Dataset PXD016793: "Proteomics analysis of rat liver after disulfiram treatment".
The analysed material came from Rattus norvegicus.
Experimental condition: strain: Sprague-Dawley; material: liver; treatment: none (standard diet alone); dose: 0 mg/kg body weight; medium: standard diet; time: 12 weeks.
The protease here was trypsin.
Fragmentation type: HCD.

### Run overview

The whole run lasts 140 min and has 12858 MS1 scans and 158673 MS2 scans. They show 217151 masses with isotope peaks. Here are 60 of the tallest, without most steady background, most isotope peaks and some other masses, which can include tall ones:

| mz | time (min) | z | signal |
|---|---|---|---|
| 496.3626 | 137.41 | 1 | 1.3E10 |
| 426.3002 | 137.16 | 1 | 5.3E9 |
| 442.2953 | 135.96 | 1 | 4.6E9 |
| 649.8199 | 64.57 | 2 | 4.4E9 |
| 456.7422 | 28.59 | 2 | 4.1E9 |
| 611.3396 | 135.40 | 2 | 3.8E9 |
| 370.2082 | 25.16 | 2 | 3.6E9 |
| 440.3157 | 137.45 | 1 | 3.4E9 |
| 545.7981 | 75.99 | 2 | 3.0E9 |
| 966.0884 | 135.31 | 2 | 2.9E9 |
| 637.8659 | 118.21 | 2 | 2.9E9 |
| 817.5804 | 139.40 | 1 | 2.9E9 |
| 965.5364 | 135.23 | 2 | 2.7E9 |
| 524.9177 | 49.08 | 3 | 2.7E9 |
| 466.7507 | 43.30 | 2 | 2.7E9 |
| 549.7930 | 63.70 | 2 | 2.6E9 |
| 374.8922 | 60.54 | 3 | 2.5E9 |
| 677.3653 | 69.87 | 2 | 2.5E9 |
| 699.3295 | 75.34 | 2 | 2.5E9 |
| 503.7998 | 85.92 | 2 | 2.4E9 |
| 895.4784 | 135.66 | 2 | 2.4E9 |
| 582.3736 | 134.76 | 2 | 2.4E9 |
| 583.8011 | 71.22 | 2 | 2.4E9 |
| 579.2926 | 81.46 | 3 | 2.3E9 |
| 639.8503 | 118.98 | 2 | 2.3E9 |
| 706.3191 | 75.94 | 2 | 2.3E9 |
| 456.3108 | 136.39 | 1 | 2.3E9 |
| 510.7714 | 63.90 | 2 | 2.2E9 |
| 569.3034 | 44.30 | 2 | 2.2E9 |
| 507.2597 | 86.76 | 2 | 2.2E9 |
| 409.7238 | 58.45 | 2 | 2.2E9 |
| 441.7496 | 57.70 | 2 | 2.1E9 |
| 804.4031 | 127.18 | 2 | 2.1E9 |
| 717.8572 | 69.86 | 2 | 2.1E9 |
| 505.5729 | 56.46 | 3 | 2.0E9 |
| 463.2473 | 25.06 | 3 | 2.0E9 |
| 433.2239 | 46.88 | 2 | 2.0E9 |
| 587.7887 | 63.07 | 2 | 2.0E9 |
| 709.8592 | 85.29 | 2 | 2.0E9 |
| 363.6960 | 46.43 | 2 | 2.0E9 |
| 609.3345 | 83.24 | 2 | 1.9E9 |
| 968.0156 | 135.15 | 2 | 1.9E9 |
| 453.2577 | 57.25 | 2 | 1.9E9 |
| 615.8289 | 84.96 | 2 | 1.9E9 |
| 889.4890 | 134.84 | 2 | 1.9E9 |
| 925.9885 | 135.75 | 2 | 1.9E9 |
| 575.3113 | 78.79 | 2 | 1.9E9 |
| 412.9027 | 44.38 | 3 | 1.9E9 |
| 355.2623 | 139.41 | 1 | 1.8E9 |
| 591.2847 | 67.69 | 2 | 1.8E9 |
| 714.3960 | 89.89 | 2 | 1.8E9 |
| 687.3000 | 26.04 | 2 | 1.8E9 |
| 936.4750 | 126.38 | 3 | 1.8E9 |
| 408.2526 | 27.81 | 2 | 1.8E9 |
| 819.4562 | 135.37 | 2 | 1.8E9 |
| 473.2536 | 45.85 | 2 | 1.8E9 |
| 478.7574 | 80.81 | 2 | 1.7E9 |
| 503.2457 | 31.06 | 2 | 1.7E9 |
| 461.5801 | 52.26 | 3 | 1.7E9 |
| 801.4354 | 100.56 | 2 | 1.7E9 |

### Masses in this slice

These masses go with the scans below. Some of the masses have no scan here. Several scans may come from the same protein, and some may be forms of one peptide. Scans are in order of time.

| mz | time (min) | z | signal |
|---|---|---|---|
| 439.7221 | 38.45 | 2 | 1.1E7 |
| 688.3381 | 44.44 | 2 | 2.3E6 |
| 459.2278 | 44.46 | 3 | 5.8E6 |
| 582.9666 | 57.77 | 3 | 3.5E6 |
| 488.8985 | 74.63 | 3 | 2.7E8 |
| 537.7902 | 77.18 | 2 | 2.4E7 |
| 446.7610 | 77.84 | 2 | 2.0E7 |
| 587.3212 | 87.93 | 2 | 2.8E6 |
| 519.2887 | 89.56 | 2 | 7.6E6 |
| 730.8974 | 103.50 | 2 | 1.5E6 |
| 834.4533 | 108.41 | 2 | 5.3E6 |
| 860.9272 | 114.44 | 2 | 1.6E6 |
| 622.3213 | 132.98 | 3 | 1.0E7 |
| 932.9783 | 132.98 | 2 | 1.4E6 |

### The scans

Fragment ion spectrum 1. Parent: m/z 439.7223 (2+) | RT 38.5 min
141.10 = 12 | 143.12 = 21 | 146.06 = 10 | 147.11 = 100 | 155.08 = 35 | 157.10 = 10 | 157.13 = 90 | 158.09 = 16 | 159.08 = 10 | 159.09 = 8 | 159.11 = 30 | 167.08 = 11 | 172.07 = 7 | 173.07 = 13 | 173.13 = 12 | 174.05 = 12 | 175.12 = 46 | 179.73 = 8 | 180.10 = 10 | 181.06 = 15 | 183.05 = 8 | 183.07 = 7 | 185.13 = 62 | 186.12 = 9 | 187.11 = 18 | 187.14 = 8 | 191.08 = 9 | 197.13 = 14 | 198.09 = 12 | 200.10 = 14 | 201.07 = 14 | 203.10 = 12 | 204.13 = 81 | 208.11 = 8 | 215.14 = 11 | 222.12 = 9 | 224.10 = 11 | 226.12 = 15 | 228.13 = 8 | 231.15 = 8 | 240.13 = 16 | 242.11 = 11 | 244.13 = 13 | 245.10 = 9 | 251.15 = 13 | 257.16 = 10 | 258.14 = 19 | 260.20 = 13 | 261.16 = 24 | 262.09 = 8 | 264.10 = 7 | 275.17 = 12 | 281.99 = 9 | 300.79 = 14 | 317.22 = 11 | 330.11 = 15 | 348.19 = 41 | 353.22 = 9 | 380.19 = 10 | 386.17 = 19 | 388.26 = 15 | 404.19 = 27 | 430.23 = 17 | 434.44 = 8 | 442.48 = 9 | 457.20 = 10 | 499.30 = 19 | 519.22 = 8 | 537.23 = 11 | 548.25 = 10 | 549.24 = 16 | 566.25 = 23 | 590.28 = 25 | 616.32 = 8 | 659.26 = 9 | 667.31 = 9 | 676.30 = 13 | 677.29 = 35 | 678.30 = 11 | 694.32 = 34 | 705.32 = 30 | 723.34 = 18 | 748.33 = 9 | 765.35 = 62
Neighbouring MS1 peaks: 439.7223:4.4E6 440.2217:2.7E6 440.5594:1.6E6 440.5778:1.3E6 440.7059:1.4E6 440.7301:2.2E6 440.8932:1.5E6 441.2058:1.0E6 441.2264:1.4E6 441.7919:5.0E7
Sequence: LAQW(diox)SNK - 90%
Identified fragments: 147.11 y1; 157.13 a2; 159.09 immonium W; 185.13 b2; 244.13 y2-17; 261.16 y2; 348.19 y3; 548.25 y4-18; 549.24 y4-17; 566.25 y4; 676.30 y5-18; 677.29 y5-17; 694.32 y5; 748.33 y6-17; 765.35 y6

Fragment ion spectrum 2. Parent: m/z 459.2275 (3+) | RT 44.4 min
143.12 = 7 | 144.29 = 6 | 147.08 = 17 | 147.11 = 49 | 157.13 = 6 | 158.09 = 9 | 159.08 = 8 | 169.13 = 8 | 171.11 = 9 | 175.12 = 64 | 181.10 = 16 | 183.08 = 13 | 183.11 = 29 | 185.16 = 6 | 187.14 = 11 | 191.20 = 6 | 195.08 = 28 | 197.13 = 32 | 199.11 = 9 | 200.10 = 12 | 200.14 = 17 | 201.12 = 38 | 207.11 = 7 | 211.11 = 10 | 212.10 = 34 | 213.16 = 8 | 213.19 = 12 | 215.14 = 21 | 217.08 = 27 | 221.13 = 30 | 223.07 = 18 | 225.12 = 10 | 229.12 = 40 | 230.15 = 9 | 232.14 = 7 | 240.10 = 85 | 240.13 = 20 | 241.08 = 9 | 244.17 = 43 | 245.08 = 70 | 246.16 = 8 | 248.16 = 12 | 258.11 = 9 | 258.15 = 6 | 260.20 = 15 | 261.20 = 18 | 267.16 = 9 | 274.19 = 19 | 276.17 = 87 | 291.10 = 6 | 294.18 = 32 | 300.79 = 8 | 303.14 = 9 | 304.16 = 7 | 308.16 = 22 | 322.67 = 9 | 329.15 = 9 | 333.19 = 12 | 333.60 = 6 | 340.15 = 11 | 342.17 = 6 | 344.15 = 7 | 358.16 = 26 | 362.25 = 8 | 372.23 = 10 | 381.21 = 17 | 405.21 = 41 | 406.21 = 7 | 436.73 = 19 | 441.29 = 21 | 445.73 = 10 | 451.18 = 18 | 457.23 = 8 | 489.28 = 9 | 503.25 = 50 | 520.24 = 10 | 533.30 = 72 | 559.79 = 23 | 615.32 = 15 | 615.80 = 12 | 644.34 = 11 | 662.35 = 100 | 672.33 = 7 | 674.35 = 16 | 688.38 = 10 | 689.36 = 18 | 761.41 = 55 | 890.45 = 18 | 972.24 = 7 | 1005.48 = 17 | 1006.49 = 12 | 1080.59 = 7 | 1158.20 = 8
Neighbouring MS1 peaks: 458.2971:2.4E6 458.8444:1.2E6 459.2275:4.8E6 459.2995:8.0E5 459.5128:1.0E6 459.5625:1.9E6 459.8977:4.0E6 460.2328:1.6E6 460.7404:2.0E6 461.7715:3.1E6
Sequence: EQLDEVEKETR - 99%
Identified fragments: 158.09 y1-17; 175.12 y1; 240.10 b2-18; 241.08 b2-17; 258.11 b2; 258.15 y2-18; 267.16 y4^2; 276.17 y2; 322.67 y5-18^2; 340.15 int LDE-18; 358.16 int LDE; 381.21 y6^2; 405.21 y3; 436.73 y7-18^2; 445.73 y7^2; 503.25 y8^2; 533.30 y4; 559.79 y9^2; 644.34 y5-18; 662.35 y5; 761.41 y6; 890.45 y7; 1005.48 y8

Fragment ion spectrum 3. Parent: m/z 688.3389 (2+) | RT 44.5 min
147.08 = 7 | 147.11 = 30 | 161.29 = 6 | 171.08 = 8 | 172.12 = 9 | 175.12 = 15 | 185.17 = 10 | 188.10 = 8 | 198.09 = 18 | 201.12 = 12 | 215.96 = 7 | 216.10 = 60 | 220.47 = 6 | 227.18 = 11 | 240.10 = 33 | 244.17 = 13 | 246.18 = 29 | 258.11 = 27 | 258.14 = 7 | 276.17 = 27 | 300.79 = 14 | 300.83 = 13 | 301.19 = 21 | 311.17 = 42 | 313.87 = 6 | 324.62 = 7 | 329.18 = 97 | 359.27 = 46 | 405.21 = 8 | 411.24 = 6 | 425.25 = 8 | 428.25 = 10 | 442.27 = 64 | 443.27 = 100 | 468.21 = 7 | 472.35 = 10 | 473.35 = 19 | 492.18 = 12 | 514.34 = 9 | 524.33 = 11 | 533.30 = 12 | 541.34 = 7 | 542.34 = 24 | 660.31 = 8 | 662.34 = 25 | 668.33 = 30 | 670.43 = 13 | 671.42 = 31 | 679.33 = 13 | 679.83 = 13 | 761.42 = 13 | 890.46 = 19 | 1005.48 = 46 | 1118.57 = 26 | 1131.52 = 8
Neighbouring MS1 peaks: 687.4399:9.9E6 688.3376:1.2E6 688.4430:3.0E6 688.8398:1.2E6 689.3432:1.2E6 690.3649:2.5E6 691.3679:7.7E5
The same neutral mass as scan 2, at another charge and at about the same time. The peaks in common include that scan's y1, y2, y3, y4, y5, y6, y7 and y8.
Sequence: EQLDEVEKETR - 99%
Identified fragments: 175.12 y1; 240.10 b2-18; 258.11 b2; 276.17 y2; 405.21 y3; 468.21 b4-18; 533.30 y4; 662.34 y5; 679.33 precursor-18^2; 679.83 precursor-17^2; 761.42 y6; 890.46 y7; 1005.48 y8; 1118.57 y9

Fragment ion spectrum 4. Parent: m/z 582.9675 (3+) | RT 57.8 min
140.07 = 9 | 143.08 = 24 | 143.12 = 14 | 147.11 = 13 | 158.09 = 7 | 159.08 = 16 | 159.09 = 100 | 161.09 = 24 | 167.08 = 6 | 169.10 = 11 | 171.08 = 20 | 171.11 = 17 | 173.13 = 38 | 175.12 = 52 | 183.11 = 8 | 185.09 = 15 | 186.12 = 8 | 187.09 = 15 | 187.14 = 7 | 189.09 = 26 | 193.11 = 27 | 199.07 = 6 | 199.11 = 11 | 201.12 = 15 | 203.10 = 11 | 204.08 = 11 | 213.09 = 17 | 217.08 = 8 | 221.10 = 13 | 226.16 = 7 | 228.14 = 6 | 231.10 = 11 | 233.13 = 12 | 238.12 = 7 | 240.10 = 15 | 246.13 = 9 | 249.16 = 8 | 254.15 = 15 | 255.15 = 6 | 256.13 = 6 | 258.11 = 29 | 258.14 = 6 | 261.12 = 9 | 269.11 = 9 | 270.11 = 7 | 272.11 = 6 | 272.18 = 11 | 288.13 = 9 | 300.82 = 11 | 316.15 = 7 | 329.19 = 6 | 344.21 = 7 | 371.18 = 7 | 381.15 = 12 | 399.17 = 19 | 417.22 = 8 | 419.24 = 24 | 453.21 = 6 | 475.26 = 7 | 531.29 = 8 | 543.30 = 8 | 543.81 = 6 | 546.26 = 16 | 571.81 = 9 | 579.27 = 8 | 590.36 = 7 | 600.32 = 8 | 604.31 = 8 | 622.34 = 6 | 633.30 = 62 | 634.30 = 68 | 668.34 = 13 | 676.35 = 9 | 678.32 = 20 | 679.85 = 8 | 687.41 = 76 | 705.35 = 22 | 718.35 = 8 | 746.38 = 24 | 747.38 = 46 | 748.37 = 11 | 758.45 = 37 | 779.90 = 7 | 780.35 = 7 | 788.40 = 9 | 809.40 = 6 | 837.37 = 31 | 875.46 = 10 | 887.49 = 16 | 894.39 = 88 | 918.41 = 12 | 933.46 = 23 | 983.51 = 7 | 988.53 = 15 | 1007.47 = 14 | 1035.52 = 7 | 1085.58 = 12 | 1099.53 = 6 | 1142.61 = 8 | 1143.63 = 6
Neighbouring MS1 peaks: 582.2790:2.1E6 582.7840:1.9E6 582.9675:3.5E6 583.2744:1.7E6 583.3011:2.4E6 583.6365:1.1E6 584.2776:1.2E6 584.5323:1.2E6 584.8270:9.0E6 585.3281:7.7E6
Sequence: STSIDTGPTEAPSSLKR - 99%
Identified fragments: 158.09 y1-17; 161.09 a2; 171.08 b2-18; 175.12 y1; 189.09 b2; 238.12 int TGP-18; 256.13 int TGP; 258.11 b3-18; 316.15 int SID; 344.21 y6^2; 543.30 y10^2; 571.81 y11^2; 590.36 y5; 622.34 y12^2; 679.85 y13^2; 687.41 y6; 758.45 y7; 779.90 y15^2; 887.49 y8; 988.53 y9; 1085.58 y10; 1142.61 y11

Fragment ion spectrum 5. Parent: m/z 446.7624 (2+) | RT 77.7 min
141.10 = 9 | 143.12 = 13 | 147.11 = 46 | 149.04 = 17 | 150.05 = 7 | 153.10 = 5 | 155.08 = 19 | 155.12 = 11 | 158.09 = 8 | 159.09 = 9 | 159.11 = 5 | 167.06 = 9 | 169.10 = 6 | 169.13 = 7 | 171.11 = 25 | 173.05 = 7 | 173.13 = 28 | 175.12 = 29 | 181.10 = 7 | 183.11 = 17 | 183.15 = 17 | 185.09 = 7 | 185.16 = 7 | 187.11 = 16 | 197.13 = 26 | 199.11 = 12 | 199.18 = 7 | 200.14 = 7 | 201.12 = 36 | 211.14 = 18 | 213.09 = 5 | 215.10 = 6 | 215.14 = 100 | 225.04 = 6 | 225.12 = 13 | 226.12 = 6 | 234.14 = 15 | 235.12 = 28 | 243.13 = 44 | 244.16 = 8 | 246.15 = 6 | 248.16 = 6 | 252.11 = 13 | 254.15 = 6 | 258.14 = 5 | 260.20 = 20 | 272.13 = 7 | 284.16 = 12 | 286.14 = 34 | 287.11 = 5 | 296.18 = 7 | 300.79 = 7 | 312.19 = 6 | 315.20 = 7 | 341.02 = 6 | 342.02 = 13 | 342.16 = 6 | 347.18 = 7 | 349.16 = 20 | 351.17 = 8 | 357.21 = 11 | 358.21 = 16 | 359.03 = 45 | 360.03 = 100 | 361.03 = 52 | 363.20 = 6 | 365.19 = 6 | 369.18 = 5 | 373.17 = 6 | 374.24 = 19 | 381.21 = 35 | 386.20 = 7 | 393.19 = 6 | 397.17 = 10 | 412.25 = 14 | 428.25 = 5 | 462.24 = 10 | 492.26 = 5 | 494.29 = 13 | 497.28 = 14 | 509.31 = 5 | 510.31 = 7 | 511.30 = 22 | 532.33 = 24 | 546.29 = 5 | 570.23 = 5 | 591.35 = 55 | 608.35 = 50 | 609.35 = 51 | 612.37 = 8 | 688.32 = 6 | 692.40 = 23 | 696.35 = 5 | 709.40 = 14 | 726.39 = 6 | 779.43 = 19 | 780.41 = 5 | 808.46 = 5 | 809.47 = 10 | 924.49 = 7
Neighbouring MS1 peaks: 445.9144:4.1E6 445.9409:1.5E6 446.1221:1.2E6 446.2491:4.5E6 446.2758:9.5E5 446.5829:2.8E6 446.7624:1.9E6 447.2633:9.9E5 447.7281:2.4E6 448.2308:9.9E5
Sequence: LSTPIFSK - 99%
Identified fragments: 147.11 y1; 173.13 a2; 183.11 b2-18; 201.12 b2; 234.14 y2; 284.16 b3-18; 296.18 y5^2; 363.20 y3-18; 381.21 y3; 494.29 y4; 591.35 y5; 692.40 y6; 779.43 y7

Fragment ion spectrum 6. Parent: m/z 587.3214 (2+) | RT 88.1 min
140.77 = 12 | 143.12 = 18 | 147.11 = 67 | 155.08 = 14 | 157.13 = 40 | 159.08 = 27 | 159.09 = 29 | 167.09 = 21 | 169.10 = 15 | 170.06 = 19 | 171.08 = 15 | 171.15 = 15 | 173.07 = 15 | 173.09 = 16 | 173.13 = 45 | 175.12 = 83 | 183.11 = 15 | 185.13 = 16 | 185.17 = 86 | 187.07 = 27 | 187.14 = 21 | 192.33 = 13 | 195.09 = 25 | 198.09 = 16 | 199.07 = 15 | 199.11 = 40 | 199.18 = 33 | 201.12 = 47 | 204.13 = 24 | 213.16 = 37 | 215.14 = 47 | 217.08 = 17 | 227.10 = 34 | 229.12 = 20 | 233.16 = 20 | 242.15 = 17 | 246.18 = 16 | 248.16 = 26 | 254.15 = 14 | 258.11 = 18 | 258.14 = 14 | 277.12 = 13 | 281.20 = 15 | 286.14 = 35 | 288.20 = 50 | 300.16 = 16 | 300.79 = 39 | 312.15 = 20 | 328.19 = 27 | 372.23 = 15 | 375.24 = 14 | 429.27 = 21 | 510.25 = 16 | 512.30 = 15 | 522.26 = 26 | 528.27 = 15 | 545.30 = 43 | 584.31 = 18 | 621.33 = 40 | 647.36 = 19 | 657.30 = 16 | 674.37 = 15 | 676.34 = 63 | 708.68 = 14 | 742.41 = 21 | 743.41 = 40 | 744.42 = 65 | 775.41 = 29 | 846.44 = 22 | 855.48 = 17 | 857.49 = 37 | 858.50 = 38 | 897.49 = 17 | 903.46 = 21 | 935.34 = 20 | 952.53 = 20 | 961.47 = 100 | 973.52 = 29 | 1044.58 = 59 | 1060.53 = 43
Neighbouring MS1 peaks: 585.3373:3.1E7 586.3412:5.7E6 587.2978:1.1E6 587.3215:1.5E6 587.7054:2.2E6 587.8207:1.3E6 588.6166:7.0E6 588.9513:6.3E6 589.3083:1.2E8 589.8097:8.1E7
Sequence: LVDAVMGAEIR - 99%
Identified fragments: 175.12 y1; 185.17 a2; 213.16 b2; 258.11 int GAE; 286.14 int VDA; 288.20 y2; 328.19 b3; 522.26 y10-17^2; 545.30 y5; 676.34 y6; 775.41 y7; 846.44 y8; 961.47 y9; 1060.53 y10

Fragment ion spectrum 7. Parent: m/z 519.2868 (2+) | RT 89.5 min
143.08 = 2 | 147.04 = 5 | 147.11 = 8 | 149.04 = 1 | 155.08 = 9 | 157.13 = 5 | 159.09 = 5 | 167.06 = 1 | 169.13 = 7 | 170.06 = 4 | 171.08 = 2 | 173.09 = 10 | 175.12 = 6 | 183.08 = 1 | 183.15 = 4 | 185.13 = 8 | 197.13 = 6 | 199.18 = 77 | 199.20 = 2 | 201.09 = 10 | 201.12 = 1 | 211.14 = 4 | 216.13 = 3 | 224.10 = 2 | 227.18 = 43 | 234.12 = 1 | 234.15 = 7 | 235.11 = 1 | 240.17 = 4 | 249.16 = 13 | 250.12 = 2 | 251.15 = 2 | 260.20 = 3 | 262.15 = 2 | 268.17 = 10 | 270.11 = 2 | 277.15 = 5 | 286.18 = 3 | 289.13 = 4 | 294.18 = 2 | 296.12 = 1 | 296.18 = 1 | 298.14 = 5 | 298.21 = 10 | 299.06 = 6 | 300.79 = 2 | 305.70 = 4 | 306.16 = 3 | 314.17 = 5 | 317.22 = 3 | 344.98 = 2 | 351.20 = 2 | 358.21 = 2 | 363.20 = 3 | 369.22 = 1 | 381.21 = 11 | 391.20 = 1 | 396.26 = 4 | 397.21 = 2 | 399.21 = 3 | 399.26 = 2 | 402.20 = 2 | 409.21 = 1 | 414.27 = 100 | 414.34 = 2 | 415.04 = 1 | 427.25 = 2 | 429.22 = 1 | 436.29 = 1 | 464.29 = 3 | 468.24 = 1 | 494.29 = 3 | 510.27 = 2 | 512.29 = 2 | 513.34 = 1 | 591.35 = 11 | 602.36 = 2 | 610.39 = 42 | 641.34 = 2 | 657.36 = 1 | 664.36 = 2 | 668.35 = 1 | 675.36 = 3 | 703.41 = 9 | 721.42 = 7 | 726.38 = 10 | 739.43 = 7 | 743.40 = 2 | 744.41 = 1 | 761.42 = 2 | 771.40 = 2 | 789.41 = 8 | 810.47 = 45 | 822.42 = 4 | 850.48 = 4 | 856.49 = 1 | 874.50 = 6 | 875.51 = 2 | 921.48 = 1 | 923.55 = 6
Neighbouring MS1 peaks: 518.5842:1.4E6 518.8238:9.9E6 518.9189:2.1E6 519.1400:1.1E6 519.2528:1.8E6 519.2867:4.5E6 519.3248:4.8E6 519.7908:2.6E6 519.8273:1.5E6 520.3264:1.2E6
Sequence: YLST(-h2o)PIFSK - 25%; or YLS(-h2o)TPIFSK - 15%; or none of these - 60%
Localization is not certain.
Identified fragments (best match): 147.11 y1; 216.13 y2-18; 234.15 y2; 249.16 a2; 277.15 b2; 296.18 y5^2; 363.20 y3-18; 381.21 y3; 429.22 b4-18; 494.29 y4; 591.35 y5; 657.36 b6; 761.42 y7; 856.49 y8-18; 874.50 y8

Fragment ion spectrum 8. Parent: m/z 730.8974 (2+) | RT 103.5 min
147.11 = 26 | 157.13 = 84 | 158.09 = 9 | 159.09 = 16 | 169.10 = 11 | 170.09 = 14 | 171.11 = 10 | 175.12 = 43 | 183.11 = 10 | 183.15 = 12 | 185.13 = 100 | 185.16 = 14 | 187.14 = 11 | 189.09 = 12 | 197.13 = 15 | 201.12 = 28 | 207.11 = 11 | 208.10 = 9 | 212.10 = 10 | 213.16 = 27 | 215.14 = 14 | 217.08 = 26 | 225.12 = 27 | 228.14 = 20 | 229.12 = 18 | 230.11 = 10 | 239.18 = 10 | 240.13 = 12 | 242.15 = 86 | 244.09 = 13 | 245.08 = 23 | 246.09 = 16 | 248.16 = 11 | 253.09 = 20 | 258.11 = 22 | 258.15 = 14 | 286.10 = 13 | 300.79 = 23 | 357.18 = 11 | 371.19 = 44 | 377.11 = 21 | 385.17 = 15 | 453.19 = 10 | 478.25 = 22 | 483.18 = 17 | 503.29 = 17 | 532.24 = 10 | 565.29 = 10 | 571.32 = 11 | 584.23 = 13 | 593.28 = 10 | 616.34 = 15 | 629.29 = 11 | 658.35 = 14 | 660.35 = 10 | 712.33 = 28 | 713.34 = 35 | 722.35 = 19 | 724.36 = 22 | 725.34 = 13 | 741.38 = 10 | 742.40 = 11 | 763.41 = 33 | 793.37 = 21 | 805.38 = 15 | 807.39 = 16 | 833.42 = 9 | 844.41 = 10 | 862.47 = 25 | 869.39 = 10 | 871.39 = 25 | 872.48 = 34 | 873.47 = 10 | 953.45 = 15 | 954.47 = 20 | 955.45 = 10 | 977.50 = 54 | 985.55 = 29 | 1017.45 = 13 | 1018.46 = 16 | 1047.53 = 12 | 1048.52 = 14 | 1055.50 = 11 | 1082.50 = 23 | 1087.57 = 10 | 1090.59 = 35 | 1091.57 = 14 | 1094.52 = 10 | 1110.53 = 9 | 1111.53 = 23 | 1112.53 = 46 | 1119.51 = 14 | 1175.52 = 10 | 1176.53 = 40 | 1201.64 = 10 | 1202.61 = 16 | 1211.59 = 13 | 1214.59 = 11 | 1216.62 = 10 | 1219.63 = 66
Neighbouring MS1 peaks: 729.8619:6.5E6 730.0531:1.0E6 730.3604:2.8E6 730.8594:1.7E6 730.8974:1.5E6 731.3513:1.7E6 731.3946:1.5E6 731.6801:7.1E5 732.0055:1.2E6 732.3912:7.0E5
Sequence: LQEIDVFNNQLK - 90%
Identified fragments: 147.11 y1; 225.12 b2-17; 242.15 b2; 371.19 b3; 616.34 y5; 763.41 y6; 862.47 y7; 977.50 y8; 1055.50 b9-18; 1090.59 y9; 1202.61 y10-17; 1219.63 y10

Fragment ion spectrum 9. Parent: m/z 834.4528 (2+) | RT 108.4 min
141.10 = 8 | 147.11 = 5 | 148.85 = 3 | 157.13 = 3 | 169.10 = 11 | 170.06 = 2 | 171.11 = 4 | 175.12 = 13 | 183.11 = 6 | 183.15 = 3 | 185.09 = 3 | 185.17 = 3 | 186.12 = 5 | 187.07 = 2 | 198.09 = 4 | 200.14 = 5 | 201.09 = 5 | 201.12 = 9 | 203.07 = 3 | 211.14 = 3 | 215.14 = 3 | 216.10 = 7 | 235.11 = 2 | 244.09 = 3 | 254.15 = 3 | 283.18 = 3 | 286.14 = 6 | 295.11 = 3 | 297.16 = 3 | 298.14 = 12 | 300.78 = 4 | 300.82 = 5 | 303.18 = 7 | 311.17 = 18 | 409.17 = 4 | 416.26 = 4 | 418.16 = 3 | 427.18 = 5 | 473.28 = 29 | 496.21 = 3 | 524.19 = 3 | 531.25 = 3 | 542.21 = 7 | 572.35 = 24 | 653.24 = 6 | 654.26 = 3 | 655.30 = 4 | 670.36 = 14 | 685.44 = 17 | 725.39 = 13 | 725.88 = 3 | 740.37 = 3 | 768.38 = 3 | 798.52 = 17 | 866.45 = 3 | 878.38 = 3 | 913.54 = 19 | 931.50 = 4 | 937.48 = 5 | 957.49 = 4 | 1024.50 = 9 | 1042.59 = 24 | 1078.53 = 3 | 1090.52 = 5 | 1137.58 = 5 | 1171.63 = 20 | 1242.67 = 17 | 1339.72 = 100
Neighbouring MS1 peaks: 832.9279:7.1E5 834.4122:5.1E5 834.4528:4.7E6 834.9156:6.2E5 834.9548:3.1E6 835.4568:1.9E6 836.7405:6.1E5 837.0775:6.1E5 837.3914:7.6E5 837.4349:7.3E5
Sequence: LSQPAEEDLIVGLQR - 99%
Identified fragments: 141.10 int PA-28; 169.10 int PA; 171.11 int GL; 175.12 y1; 183.11 b2-18; 198.09 int SQ-18; 201.09 int AE; 201.12 b2; 216.10 int SQ; 297.16 int QPA; 298.14 int PAE; 303.18 y2; 311.17 b3-18; 416.26 y3; 427.18 int PAEE; 473.28 y4; 542.21 int PAEED; 572.35 y5; 655.30 int PAEEDL; 670.36 y12^2; 685.44 y6; 725.39 y13-18^2; 725.88 y13-17^2; 798.52 y7; 913.54 y8; 1042.59 y9; 1078.53 b10-18; 1171.63 y10; 1242.67 y11; 1339.72 y12

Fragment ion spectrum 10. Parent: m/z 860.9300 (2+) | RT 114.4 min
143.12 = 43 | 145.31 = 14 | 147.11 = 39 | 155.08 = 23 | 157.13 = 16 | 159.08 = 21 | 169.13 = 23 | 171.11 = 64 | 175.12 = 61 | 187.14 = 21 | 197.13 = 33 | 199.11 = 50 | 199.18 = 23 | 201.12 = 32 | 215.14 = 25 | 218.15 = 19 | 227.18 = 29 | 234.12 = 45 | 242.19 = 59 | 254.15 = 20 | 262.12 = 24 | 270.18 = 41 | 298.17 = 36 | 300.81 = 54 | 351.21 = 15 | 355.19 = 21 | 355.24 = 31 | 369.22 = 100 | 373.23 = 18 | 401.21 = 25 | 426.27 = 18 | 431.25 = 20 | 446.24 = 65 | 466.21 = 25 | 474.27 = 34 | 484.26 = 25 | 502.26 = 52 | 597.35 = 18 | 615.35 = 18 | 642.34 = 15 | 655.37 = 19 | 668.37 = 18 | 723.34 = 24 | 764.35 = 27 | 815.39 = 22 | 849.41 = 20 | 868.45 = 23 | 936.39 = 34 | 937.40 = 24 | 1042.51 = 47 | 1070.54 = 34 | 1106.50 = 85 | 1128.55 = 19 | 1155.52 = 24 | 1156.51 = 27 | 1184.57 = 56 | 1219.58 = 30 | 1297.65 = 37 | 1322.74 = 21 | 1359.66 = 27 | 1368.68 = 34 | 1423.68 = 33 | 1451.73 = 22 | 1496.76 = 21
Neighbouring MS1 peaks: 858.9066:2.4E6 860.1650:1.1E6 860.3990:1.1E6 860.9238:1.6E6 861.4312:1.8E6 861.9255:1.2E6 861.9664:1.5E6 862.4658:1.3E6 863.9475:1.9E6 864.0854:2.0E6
Sequence: TPVGFIGLGN(deam)M(ox)GNPMAK - 80%; or TPVGFIGLGNM(ox)GN(deam)PMAK - 10%
Localization is not certain.
Identified fragments (best match): 147.11 y1; 171.11 a2; 199.11 b2; 201.12 y2-17; 218.15 y2; 254.15 int PVG; 270.18 a3; 298.17 b3; 355.19 b4; 401.21 int PVGF; 446.24 y4; 474.27 a5; 484.26 b5-18; 502.26 b5; 597.35 b6-18; 615.35 b6; 764.35 y7; 936.39 y9; 1106.50 y11; 1219.58 y12; 1359.66 y14-64; 1423.68 y14

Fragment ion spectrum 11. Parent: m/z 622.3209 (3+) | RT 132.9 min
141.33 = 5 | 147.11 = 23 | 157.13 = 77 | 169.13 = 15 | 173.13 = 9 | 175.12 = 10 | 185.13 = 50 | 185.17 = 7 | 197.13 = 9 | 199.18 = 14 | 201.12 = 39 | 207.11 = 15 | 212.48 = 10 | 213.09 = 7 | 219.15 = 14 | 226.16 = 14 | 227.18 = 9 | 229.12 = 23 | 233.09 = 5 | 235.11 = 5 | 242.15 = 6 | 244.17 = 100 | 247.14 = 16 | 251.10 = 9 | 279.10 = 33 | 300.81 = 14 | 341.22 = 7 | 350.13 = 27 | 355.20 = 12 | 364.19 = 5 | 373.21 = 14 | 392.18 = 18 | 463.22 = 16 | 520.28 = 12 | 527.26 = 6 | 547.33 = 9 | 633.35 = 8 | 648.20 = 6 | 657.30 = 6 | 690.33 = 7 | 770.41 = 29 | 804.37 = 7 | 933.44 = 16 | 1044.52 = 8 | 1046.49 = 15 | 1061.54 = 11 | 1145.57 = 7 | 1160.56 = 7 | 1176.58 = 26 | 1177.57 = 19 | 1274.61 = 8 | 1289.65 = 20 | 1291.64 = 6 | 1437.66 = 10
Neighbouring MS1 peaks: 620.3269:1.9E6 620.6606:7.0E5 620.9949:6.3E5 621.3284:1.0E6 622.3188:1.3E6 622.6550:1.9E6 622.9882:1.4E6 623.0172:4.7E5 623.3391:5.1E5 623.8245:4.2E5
Sequence: LAYDILDQYHIFEPK - 99%
Identified fragments: 147.11 y1; 157.13 a2; 185.13 b2; 199.18 int IL-28; 201.12 int DI-28; 226.16 y2-18; 227.18 int IL; 229.12 int DI; 244.17 y2; 251.10 int YD-28; 279.10 int YD; 350.13 int AYD; 355.20 y3-18; 373.21 y3; 392.18 int YDI; 463.22 b4; 520.28 y4; 633.35 y5; 770.41 y6; 1044.52 y8-17; 1061.54 y8; 1176.58 y9; 1289.65 y10

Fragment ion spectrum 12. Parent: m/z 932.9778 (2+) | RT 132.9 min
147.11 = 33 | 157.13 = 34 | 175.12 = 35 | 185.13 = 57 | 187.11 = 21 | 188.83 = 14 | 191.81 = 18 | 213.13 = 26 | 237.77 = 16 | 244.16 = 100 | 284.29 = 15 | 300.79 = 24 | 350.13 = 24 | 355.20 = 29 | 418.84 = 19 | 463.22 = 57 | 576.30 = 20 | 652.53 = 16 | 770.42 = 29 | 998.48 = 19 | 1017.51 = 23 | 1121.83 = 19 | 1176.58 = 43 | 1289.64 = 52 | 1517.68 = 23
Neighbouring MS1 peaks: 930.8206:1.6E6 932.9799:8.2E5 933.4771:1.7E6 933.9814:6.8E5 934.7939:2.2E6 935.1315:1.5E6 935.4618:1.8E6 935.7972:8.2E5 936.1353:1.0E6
Same neutral mass as scan 11, at another charge and at about the same time. Recurring here: scan 11's b2, b4, y1, y2, y6, y9 and y10.
Sequence: LAYDILDQYHIFEPK - 99%
Identified fragments: 147.11 y1; 157.13 a2; 185.13 b2; 244.16 y2; 350.13 int AYD; 355.20 y3-18; 463.22 b4; 576.30 b5; 770.42 y6; 1176.58 y9; 1289.64 y10

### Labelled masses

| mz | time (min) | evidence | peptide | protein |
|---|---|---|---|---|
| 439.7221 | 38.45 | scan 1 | LAQW(diox)SNK | Gstm1 |
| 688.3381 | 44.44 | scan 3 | EQLDEVEKETR | Itsn1 |
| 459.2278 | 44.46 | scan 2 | EQLDEVEKETR | Itsn1 |
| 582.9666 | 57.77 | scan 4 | STSIDTGPTEAPSSLKR | Itsn1 |
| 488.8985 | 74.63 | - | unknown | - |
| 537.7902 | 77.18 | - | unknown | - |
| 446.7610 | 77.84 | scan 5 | LSTPIFSK | Gstm1 |
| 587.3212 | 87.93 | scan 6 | LVDAVMGAEIR | Hdac6 |
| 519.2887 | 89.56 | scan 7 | YLST(-h2o)PIFSK (only a guess) | Gstm1, if the peptide is right |
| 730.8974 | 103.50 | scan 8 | LQEIDVFNNQLK | Itsn1 |
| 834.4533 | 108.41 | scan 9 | LSQPAEEDLIVGLQR | a variant or close relative of Hdac6 |
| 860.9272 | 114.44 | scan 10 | TPVGFIGLGN(deam)M(ox)GNPMAK (site uncertain) | Hibadh |
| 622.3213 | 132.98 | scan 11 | LAYDILDQYHIFEPK | Gstm1 |
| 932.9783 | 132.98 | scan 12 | LAYDILDQYHIFEPK | Gstm1 |

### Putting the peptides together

- Scans 1, 5, 11 and 12: 3 peptides of Glutathione S-transferase Mu 1 (Gstm1, P04905). These scans cover residues 159-173 and 204-218 of its 218 residues. Scan 7 may belong here too.
- Scans 2, 3, 4 and 8: 3 peptides of Intersectin-1 (Itsn1, Q9WVE9). These scans cover residues 583-593, 596-607 and 968-984 of its 1713 residues.
- Scans 6 and 9: 2 peptides of Protein deacetylase HDAC6 (Hdac6, A0A8I6GM68) or of its close relatives.